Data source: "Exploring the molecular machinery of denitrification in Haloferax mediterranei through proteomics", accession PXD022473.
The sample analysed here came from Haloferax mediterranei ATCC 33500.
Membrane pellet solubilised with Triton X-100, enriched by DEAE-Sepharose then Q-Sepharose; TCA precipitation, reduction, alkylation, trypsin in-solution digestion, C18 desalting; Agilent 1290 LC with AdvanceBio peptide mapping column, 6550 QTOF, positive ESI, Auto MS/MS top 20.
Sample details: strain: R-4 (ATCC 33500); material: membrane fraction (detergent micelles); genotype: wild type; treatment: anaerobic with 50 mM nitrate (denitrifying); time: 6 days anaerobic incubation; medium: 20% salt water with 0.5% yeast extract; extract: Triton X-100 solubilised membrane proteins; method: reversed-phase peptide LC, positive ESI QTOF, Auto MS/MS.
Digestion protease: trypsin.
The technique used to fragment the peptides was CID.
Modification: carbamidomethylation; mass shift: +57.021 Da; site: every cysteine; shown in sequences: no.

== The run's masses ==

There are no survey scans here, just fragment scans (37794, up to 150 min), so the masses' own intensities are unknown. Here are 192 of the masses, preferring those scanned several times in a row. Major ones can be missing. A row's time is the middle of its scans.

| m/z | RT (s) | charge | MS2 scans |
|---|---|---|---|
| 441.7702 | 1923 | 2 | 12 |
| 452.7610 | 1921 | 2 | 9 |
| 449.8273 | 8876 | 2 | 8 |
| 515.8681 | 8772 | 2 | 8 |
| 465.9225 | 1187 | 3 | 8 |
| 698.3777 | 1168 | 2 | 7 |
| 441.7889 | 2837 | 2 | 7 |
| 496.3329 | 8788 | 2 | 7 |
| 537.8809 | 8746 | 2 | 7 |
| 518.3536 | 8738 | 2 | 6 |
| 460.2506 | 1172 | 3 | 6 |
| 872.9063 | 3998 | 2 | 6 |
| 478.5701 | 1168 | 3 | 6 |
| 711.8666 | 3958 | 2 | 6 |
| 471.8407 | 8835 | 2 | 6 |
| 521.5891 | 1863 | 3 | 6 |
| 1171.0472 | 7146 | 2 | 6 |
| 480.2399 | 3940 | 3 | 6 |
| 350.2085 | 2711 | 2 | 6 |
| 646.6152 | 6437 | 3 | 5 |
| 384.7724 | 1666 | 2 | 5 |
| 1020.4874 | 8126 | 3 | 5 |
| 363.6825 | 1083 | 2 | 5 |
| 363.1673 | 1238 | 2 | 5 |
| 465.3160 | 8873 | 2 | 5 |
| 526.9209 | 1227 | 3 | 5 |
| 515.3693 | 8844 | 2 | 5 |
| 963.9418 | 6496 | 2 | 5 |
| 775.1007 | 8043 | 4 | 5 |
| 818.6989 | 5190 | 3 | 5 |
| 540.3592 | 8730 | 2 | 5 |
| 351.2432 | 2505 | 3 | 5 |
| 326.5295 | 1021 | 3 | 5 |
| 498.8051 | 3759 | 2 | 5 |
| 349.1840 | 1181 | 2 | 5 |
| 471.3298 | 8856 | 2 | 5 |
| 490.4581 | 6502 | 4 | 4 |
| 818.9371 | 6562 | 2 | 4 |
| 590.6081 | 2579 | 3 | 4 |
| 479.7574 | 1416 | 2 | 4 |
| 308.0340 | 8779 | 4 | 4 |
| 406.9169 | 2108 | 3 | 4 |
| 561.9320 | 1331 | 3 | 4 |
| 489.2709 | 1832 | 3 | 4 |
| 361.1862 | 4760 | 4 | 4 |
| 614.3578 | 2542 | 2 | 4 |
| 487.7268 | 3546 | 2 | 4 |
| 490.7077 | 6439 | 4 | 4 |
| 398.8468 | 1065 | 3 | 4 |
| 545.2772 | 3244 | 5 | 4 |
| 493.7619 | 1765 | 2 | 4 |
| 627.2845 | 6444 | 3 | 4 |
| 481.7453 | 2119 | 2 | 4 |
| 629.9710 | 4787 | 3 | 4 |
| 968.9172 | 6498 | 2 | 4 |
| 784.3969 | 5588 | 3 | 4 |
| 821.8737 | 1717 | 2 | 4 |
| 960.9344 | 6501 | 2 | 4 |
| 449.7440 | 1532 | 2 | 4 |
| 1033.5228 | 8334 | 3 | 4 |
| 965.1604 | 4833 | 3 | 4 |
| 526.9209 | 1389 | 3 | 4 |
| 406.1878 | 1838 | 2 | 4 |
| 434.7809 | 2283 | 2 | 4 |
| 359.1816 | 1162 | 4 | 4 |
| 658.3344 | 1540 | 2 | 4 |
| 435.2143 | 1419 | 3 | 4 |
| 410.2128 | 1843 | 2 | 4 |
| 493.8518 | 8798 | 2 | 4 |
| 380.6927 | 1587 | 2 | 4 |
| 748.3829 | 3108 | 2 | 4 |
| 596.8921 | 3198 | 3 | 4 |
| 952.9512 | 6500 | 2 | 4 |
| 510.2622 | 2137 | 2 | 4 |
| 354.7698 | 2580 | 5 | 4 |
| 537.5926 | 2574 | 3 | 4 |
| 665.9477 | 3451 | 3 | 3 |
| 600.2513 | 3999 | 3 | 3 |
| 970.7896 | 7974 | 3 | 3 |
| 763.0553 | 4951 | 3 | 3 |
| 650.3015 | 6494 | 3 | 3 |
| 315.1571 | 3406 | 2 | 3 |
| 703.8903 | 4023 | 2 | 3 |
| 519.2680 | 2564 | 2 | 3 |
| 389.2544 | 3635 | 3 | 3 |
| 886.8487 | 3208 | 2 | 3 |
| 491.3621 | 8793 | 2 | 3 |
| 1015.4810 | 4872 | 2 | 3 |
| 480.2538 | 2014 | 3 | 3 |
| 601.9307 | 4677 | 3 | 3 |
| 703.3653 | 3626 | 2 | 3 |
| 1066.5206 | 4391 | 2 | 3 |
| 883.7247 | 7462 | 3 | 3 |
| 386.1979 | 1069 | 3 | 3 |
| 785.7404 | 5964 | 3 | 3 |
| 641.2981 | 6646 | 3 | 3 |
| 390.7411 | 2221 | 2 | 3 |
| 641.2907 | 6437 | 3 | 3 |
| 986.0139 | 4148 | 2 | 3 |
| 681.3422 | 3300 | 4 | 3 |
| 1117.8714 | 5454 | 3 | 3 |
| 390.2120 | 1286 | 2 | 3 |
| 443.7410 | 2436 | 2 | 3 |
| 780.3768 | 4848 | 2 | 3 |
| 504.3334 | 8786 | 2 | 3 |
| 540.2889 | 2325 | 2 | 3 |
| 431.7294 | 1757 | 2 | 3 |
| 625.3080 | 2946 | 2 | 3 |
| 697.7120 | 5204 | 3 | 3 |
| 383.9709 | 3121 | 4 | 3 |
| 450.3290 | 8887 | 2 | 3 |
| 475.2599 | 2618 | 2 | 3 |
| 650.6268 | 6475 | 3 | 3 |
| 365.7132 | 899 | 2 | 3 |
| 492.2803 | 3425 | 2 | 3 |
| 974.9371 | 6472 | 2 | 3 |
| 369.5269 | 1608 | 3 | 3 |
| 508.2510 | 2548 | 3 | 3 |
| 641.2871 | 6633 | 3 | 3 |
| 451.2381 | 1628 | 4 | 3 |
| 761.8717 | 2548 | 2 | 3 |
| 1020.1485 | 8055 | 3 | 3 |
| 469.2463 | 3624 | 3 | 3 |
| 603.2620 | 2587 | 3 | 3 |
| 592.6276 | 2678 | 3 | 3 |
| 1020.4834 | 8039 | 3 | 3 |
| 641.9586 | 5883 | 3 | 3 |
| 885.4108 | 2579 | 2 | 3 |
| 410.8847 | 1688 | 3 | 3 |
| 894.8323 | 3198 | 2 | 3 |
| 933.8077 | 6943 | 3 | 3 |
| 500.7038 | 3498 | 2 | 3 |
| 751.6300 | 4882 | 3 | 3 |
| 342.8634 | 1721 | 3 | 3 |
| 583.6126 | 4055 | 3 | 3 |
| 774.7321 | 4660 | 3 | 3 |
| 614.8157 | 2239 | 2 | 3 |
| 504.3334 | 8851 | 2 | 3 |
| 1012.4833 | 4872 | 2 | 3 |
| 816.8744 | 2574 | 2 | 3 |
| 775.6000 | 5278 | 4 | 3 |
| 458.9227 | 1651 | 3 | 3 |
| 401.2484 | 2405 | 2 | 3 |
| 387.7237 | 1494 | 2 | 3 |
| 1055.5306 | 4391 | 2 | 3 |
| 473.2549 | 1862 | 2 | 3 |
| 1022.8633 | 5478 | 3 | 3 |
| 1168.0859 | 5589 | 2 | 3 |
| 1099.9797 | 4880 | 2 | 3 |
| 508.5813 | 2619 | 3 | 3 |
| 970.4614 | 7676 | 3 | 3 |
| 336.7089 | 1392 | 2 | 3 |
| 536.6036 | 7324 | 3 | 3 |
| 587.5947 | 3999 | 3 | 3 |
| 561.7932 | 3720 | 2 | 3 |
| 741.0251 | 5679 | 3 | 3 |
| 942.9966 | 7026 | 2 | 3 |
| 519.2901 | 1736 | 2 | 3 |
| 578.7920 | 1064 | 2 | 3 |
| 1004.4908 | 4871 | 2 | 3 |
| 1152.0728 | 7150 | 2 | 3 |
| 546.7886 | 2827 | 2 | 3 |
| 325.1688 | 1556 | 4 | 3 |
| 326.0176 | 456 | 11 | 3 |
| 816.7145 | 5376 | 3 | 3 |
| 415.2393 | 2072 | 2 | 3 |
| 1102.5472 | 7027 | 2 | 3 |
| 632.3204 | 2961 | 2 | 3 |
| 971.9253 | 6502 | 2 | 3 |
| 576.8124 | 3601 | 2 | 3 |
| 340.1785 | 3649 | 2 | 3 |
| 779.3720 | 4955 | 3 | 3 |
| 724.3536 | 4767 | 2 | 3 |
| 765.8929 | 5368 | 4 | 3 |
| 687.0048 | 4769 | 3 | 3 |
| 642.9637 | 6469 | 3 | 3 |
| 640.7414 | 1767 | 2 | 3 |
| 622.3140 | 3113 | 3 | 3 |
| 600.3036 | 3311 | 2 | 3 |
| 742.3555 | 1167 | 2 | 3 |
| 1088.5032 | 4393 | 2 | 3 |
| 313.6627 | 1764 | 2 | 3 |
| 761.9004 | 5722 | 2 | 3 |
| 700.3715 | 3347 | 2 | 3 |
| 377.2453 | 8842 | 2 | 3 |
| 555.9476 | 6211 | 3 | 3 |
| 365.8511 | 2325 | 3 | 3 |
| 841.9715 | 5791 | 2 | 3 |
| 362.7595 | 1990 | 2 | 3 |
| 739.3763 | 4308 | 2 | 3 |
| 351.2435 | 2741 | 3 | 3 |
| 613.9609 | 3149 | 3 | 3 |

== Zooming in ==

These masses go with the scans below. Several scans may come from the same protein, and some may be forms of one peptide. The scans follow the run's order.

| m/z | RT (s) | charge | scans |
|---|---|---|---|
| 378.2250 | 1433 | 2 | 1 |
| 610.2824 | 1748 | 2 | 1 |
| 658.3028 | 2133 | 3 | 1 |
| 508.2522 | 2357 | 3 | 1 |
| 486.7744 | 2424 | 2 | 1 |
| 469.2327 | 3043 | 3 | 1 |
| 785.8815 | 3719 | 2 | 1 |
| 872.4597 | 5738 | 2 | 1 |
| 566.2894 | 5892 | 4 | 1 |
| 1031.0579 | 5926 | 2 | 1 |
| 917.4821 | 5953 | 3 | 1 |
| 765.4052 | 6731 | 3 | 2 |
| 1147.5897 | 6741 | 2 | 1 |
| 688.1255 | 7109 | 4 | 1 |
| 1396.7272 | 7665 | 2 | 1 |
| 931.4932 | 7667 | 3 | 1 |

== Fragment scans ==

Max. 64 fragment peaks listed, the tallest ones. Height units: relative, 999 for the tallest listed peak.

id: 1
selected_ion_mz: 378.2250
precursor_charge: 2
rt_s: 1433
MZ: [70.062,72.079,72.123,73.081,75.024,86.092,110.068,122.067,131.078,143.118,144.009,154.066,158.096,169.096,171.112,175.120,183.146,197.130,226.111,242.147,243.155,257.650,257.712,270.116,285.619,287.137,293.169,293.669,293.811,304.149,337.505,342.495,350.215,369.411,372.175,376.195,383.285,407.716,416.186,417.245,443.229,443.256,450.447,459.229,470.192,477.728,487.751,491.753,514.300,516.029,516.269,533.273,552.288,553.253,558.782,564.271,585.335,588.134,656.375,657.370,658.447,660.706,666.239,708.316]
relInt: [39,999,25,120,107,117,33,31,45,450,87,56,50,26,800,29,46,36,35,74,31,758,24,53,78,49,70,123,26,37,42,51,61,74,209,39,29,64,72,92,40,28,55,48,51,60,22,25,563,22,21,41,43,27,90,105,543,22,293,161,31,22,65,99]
What it could be:
- VAAPLER, probability 95%
Fragment assignments:
72.08	imm V
171.11	b2
257.65	y4++
514.30	y4
585.34	y5
143.12	a2
656.38	y6
73.08	imm V iso1
417.25	y3
242.15	b3
293.17	y5++
287.14	y2-NH3
70.06	imm P
175.12	y1
169.10	internal-AP

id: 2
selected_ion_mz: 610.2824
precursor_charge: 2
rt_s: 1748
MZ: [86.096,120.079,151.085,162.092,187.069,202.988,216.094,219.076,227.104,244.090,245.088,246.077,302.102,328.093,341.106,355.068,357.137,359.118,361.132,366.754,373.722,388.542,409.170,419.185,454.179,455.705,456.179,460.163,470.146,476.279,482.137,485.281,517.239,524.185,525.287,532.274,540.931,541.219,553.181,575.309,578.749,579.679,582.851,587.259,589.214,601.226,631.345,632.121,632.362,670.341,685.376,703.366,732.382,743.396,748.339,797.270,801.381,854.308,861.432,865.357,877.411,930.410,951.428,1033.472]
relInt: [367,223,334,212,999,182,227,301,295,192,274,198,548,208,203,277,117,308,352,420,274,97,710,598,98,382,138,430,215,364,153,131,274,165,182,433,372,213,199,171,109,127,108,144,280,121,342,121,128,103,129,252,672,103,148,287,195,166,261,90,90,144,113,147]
What it could be:
- ADGDETVLEDR, probability 90%
Fragment assignments:
187.07	b2
732.38	y6
419.19	y3
532.27	y4
86.10	imm L/I
631.35	y5
359.12	b4
589.21	b6
517.24	y9++
861.43	y7
216.09	a3
470.15	b5-H2O
341.11	b4-H2O
244.09	b3
1033.47	y9
930.41	b9

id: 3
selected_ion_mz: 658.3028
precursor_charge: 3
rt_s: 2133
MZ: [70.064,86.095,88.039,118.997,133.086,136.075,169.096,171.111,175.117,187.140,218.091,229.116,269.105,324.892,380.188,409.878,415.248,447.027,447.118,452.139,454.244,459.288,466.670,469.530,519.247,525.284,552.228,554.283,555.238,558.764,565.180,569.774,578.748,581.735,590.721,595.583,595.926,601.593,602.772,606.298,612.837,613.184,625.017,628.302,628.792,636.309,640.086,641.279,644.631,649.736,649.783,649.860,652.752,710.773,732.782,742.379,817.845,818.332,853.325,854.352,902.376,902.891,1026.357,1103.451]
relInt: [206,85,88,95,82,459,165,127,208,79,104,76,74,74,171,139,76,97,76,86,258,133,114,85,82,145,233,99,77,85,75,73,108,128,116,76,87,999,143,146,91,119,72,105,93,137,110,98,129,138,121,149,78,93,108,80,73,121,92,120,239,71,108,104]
What it could be:
- GLPAGGTEEGDDDYAAAAHR, probability 90%
Fragment assignments:
136.08	imm Y
454.24	y4
175.12	y1
70.06	imm P
380.19	y7++
525.28	y5
171.11	b2
554.28	b7
88.04	imm D
86.10	imm L/I
817.85	y16++

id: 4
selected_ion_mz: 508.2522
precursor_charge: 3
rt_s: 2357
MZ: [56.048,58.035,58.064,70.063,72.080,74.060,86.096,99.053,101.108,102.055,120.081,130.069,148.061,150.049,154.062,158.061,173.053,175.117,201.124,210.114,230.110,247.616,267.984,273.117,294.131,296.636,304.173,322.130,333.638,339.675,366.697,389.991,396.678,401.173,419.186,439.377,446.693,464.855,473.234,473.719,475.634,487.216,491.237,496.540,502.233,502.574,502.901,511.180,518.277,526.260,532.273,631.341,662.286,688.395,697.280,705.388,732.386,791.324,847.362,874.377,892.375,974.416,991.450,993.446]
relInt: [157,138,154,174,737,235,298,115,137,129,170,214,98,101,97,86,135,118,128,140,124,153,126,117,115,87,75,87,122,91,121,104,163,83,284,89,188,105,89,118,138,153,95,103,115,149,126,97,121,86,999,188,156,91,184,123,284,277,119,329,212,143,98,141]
Relative to scan 2, the neutral mass is about 303.18 Da heavier. The peaks in common include that scan's y3, y4, y5 and y6.
What it could be:
- FRADGDETVLEDR, probability 90%
Fragment assignments:
532.27	y4
72.08	imm V
874.38	b8-H2O
86.10	imm L/I
419.19	y3
732.39	y6
791.32	b7
74.06	imm T
892.38	b8
631.34	y5
446.69	b8++
120.08	imm F
662.29	b6
487.22	b9-H2O++
502.57	prec-NH3+++
974.42	b9-NH3
173.05	internal-DG
102.06	imm E
201.12	internal-TV
366.70	y6++
175.12	y1
273.12	y2-NH3
502.23	prec-H2O+++
991.45	b9
401.17	y3-H2O
304.17	b2

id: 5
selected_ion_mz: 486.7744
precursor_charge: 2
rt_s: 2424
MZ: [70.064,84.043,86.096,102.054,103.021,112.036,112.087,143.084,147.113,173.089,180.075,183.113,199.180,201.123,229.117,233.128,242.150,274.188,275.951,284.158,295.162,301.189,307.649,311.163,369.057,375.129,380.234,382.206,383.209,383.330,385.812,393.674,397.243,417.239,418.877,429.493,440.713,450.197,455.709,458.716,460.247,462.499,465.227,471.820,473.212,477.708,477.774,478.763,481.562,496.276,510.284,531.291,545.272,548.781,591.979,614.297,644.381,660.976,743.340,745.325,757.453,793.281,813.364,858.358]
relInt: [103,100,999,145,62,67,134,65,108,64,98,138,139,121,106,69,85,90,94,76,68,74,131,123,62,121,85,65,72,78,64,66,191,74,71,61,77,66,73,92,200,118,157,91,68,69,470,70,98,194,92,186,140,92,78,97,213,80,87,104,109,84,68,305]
What it could be:
- QSILAGEVR, probability 90%
Fragment assignments:
86.10	imm L/I
477.77	prec-H2O++
644.38	y6
460.25	y4
496.28	b5-NH3
531.29	y5
102.05	imm E
112.09	imm R-NH3
757.45	y7
84.04	imm E-H2O
274.19	y2
242.15	internal-LAG
301.19	a3

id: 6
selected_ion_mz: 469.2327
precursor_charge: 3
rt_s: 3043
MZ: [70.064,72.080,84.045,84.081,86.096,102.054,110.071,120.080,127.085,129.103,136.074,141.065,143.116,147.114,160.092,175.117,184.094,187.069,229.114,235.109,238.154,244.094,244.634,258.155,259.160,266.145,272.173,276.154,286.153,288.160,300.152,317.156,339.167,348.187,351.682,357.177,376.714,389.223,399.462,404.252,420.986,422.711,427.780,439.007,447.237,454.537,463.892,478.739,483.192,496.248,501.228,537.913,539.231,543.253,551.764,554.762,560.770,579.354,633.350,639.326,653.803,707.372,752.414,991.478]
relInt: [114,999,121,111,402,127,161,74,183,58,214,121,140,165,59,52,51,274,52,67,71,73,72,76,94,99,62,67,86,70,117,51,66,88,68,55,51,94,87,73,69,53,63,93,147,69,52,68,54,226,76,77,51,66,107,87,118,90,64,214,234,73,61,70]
What it could be:
- VWEFHSDTSGLK, probability 99%
Fragment assignments:
72.08	imm V
86.10	imm L/I
653.80	y11++
496.25	y9++
147.11	y1
110.07	imm H
102.05	imm E
84.05	imm E-H2O
560.77	y10++
84.08	imm K-NH3
551.76	y10-H2O++
286.15	b2
120.08	imm F
404.25	y4
991.48	y9
129.10	y1-H2O
422.71	y8++

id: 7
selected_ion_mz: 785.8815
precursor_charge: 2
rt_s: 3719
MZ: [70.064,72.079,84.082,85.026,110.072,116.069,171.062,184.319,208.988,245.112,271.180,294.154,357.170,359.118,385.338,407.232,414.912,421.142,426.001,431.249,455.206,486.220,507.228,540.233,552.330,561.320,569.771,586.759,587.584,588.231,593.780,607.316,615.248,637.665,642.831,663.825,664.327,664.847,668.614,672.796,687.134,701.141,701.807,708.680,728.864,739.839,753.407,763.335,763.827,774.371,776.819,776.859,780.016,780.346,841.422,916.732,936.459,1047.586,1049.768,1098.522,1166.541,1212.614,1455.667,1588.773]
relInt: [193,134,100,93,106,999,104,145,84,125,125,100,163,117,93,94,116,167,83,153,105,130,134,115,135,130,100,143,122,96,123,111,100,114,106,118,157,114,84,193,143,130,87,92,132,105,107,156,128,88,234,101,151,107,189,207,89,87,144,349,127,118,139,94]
What it could be:
- GVHIAEYAEQLDEP, probability 70%
- something unlisted, probability 30%
Fragment assignments:
116.07	y1
1098.52	b10
70.06	imm P
841.42	b8
664.33	b12++ iso1
1455.67	b13
72.08	imm V
486.22	internal-EQLD
245.11	y2
663.83	b12++
607.32	b6
110.07	imm H
455.21	y4-H2O
776.86	prec-H2O++
294.15	b3

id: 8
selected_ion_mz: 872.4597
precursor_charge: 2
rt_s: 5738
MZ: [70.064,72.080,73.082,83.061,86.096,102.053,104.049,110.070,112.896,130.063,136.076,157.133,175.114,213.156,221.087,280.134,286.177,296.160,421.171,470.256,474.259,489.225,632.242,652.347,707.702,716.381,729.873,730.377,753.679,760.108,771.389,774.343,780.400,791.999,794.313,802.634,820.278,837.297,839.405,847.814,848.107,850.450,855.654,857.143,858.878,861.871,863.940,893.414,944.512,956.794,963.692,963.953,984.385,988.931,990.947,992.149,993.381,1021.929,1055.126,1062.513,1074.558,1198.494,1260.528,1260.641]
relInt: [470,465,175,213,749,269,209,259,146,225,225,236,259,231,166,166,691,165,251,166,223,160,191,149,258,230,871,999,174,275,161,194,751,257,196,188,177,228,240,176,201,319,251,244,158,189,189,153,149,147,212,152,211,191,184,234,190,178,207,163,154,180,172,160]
What it could be:
- ALTPTWMNLEIEAVR, probability 90%
Fragment assignments:
730.38	y12++ iso1
729.87	y12++
780.40	y13++
86.10	imm L/I
286.18	b3
70.06	imm P
72.08	imm V
157.13	a2
716.38	y6
474.26	y4
863.94	prec-NH3++
771.39	y13-H2O++
1260.64	y10
1074.56	y9
652.35	b6-H2O

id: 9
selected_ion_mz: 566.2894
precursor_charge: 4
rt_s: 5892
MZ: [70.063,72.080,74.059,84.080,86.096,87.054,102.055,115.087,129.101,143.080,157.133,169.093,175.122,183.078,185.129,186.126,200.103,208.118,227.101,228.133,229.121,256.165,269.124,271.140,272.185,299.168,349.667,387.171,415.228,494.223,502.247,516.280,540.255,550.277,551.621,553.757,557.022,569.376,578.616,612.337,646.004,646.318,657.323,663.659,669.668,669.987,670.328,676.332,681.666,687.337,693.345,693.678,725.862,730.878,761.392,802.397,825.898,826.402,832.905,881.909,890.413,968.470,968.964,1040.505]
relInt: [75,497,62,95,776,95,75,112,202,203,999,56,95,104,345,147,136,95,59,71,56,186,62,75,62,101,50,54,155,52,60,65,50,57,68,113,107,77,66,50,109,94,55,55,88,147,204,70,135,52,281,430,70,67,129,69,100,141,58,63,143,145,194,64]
What it could be:
- ALAAGVEEAVLDIGLNTATPGNK and a calcium ion in place of two protons (+37.947 Da), position not fixed by the fragments, probability 90%
Fragment assignments:
157.13	a2
86.10	imm L/I
72.08	imm V
185.13	b2
143.08	internal-AA
129.10	y1-H2O
968.96	y19++ iso1
256.17	b3
415.23	y4
968.47	y19++
890.41	y17++
826.40	y16++ iso1
200.10	internal-AAG
761.39	y15++
115.09	internal-AA-CO
299.17	internal-AAGV
825.90	y16++
87.05	imm N
208.12	y4++
84.08	imm K-NH3
70.06	imm P
102.06	imm E
228.13	internal-LN
725.86	y14++
676.33	y13++
802.40	y8
516.28	y5
881.91	y17-NH3++
74.06	y1++
269.12	internal-PGN
612.34	b7

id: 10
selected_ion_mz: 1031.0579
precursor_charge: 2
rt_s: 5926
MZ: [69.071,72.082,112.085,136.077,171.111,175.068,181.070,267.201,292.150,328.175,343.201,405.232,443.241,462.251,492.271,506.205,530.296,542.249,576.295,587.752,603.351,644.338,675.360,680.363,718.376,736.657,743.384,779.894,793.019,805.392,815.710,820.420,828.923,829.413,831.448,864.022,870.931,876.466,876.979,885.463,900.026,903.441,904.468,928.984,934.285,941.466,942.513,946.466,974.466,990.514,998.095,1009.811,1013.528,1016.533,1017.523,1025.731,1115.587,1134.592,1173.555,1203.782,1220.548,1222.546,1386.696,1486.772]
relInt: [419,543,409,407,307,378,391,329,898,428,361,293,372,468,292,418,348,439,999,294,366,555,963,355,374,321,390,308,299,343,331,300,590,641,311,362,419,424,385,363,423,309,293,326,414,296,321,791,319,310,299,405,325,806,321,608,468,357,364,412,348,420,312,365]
What it could be:
- VLDKFDQGIVDGVVNGISSV, probability 99%
Fragment assignments:
576.30	y6
675.36	y7
292.15	y3
1016.53	b9
946.47	y10
829.41	b7-NH3
828.92	b16++
644.34	b12++
72.08	imm V
462.25	y5
1115.59	b10
876.47	b17-H2O++
743.38	b14++
876.98	b17-NH3++
718.38	b6
603.35	b5
885.46	b17++
928.98	b18++
1386.70	b13
831.45	y9
903.44	b8
820.42	b16-NH3++
405.23	y4

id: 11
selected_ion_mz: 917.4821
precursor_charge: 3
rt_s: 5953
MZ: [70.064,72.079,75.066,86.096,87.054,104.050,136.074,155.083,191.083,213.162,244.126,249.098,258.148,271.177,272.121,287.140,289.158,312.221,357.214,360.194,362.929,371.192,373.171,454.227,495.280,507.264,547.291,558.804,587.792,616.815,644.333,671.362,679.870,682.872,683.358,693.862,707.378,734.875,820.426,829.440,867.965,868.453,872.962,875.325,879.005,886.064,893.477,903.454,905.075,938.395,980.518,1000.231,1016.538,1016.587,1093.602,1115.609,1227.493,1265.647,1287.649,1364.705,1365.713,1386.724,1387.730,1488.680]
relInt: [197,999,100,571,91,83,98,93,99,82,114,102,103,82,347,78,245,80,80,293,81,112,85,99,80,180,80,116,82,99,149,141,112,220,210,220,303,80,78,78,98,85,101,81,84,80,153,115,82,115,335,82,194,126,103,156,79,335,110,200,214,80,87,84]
Relative to scan 10, the neutral mass is about 689.32 Da heavier. The peaks in common include that scan's b8, b9, b10, b12++ and b13. Shifted by that mass: that scan's y7 to 1364.71 (y14 here).
What it could be:
- VLDKFDQGIVDGVVN(deam)GISSVSLFAGGR, probability 95%
Fragment assignments:
72.08	imm V
86.10	imm L/I
272.12	internal-VDG
980.52	y10
1265.65	y13
707.38	y7
360.19	y4
289.16	y3
682.87	y14++
693.86	b13++
1365.71	y14 iso1
1364.71	y14
1016.54	b9
507.26	y5
1115.61	b10
893.48	y9
644.33	b12++
903.45	b8
244.13	internal-DK
371.19	internal-VDGV
1287.65	b12
1093.60	y11
867.97	y18++
1387.73	b13 iso1
373.17	internal-N(deam)GIS
213.16	b2
357.21	internal-LDK
734.88	b14-NH3++
1386.72	b13
820.43	b16-H2O++
829.44	b16++

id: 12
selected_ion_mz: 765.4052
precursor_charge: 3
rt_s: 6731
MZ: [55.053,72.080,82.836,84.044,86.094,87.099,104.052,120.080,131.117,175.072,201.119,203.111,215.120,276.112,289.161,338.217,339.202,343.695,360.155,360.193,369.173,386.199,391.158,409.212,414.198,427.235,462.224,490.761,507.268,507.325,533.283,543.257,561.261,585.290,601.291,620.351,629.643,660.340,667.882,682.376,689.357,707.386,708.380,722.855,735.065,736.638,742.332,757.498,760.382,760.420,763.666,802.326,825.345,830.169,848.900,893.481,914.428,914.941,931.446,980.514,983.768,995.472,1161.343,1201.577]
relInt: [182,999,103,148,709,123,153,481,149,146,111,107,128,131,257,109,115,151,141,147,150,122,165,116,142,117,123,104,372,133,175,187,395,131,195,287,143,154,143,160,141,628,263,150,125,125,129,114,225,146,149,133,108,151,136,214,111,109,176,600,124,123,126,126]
Against scan 11, the neutral mass is about 456.23 Da lighter. Shared peaks include that scan's y3, y4, y5, y7, y9 and y10.
What it could be:
- FDQGIVDGVVNGISSVSLFAGGR, probability 99%
Fragment assignments:
72.08	imm V
86.09	imm L/I
707.39	y7
980.51	y10
120.08	imm F
561.26	b5
507.27	y5
620.35	y6
289.16	y3
893.48	y9
543.26	b5-H2O
931.45	b9
391.16	b3
682.38	y14++
660.34	b6
84.04	imm Q-NH3
360.19	y4
175.07	internal-SS
760.42	y16++
414.20	internal-DQGI
1201.58	b12
87.10	imm L/I iso1
914.43	b9-NH3
490.76	y10++

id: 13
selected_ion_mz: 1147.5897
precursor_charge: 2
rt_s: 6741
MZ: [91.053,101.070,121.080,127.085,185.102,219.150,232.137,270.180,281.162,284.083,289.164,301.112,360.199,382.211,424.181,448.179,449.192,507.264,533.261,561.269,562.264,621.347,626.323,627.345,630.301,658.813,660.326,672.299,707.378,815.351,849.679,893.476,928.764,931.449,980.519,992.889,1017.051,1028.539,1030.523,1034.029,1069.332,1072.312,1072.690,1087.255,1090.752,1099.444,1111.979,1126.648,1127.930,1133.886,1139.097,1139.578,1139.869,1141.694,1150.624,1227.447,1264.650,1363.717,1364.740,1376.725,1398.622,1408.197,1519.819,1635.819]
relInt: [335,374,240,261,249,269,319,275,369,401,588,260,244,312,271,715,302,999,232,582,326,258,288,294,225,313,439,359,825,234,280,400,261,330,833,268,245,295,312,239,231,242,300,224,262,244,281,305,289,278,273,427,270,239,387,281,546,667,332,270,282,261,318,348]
The same neutral mass as scan 12, in a different charge state and at about the same time. The peaks in common include that scan's b6, b9, y3, y4, y5, y7, y9 and y10.
What it could be:
- FDQGIVDGVVNGISSVSLFAGGR, probability 99%
Fragment assignments:
507.26	y5
980.52	y10
707.38	y7
448.18	b4
1363.72	y14
289.16	y3
561.27	b5
1264.65	y13
660.33	b6
893.48	y9
1150.62	y12
101.07	imm Q
931.45	b9
232.14	y2
1519.82	y16
1030.52	b10
270.18	internal-GIV
1139.10	prec-NH3++
301.11	internal-DQG
360.20	y4
815.35	b8-NH3

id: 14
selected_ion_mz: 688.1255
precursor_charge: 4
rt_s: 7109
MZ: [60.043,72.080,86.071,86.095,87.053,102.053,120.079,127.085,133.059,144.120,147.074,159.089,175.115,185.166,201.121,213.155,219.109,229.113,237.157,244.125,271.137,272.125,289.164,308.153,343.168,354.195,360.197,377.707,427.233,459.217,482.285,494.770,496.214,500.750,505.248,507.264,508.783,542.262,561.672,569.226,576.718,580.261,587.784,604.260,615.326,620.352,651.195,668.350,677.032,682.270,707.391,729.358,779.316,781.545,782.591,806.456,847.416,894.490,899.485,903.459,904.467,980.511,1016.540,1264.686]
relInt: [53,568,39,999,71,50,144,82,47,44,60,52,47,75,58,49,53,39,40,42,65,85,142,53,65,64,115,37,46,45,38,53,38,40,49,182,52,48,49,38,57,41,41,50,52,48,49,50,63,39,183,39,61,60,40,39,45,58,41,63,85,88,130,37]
Relative to scan 11, this peptide measures about 0.95 Da lighter. Recurring here: that scan's b8, b9, y3, y4, y5, y7 and y10. Moved by the same mass: scan 11's y13 to 1264.69.
What it could be:
- VLDKFDQGIVDGVVNGISSVSLFAGGR, probability 90%
Fragment assignments:
86.10	imm L/I
72.08	imm V
707.39	y7
507.26	y5
120.08	imm F
289.16	y3
1016.54	b9
360.20	y4
980.51	y10
272.13	internal-VDG
185.17	a2
343.17	y4-NH3
354.20	y7++
903.46	b8
508.78	b9++
620.35	y6
806.46	y8
1264.69	y13

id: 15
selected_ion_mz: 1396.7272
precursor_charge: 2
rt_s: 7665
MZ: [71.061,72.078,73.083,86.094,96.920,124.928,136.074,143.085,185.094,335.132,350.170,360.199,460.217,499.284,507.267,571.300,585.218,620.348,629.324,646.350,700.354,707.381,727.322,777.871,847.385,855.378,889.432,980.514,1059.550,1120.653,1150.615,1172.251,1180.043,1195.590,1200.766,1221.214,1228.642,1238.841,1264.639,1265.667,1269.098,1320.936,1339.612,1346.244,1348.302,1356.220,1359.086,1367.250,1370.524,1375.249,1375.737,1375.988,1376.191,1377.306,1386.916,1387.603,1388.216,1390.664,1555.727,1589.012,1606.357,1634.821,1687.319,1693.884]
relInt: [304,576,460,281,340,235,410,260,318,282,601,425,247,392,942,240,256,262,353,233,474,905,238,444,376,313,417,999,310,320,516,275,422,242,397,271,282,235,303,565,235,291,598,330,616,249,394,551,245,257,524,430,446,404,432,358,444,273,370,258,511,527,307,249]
What it could be:
- VLDK(carb)FDQGIVDGVVNGISSVSLFAGGR, probability 40%
- something unlisted, probability 60%
Fragment assignments:
980.51	y10
507.27	y5
707.38	y7
72.08	imm V
1634.82	y17
1150.62	y12
1388.22	prec-NH3++
360.20	y4
889.43	b7
499.28	b4
629.32	b5-NH3
1059.55	b9
86.09	imm L/I
620.35	y6
646.35	b5

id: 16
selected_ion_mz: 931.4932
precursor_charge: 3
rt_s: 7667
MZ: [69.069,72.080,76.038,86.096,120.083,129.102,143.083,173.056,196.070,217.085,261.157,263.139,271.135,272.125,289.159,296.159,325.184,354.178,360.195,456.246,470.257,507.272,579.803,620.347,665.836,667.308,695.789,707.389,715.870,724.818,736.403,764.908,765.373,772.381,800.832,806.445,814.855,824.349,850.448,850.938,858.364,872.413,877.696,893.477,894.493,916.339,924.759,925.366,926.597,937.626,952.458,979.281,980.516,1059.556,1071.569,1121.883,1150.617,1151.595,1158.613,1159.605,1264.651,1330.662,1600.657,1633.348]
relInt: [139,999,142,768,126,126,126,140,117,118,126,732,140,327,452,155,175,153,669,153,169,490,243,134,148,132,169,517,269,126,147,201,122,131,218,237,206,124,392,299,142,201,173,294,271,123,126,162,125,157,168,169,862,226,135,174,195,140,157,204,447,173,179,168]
What it could be:
- VLDK(carb)FDQGIVDGVVNGISSVSLFAGGR, probability 40%
- (carb)-VLDKFDQGIVDGVVNGISSVSLFAGGR, probability 35%
- something unlisted, probability 25%
Fragment assignments (top candidate):
72.08	imm V
980.52	y10
86.10	imm L/I
360.20	y4
707.39	y7
507.27	y5
289.16	y3
1264.65	y13
850.45	b16++
272.13	internal-VDG
893.48	y9
579.80	b10++
806.45	y8
1059.56	b9
764.91	b14++
872.41	b7-NH3
1150.62	y12
1330.66	b12
1158.61	b10
665.84	b12++
173.06	internal-DG
620.35	y6
120.08	imm F
261.16	internal-LF

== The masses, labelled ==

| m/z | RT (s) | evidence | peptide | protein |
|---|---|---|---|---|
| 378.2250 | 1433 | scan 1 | VAAPLER | Cyclase (I3R5J8) |
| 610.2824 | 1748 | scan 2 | ADGDETVLEDR | Cyclase (I3R5J8) |
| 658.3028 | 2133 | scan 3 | GLPAGGTEEGDDDYAAAAHR | nudF |
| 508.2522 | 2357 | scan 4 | FRADGDETVLEDR | Cyclase (I3R5J8) |
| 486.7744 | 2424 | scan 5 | QSILAGEVR | nudF |
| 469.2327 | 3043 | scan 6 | VWEFHSDTSGLK | Cyclase (I3R5J8) |
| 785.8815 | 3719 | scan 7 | GVHIAEYAEQLDEP (uncertain) | rpl18, if the peptide is right |
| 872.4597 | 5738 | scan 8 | ALTPTWMNLEIEAVR | Cyclase (I3R5J8) |
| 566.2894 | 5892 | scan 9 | ALAAGVEEAVLDIGLNTATPGNK plus a calcium ion in place of two protons (+37.947 Da), site not determined | rpl18 |
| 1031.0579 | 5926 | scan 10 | VLDKFDQGIVDGVVNGISSV | nuoL |
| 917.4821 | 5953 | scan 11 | VLDKFDQGIVDGVVN(deam)GISSVSLFAGGR | nuoL |
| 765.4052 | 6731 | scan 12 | FDQGIVDGVVNGISSVSLFAGGR | nuoL |
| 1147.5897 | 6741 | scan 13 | FDQGIVDGVVNGISSVSLFAGGR | nuoL |
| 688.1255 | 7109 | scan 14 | VLDKFDQGIVDGVVNGISSVSLFAGGR | nuoL |
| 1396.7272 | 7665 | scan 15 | VLDK(carb)FDQGIVDGVVNGISSVSLFAGGR (only a guess) | nuoL, if the peptide is right |
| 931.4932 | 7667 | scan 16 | VLDK(carb)FDQGIVDGVVNGISSVSLFAGGR (only a guess) | nuoL, if the peptide is right |

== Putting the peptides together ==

- Scans 1, 2, 4, 6 and 8: 5 peptides of Cyclase (HFX_1804, I3R5J8). These scans cover residues 10-43 and 109-121 of its 159 residues.
- Scans 3 and 5: 2 peptides of ADP-ribose pyrophosphatase, Mut/nudix family protein (nudF, I3R6C2). These scans cover residues 75-94 and 158-166 of its 182 residues.
- Scans 10, 11, 12, 13 and 14: 3 peptides of NADH dehydrogenase, subunit L (Ubiquinone) (nuoL, I3R392). These scans cover residues 617-643 of its 678 residues. Scans 15 and 16 may belong here too.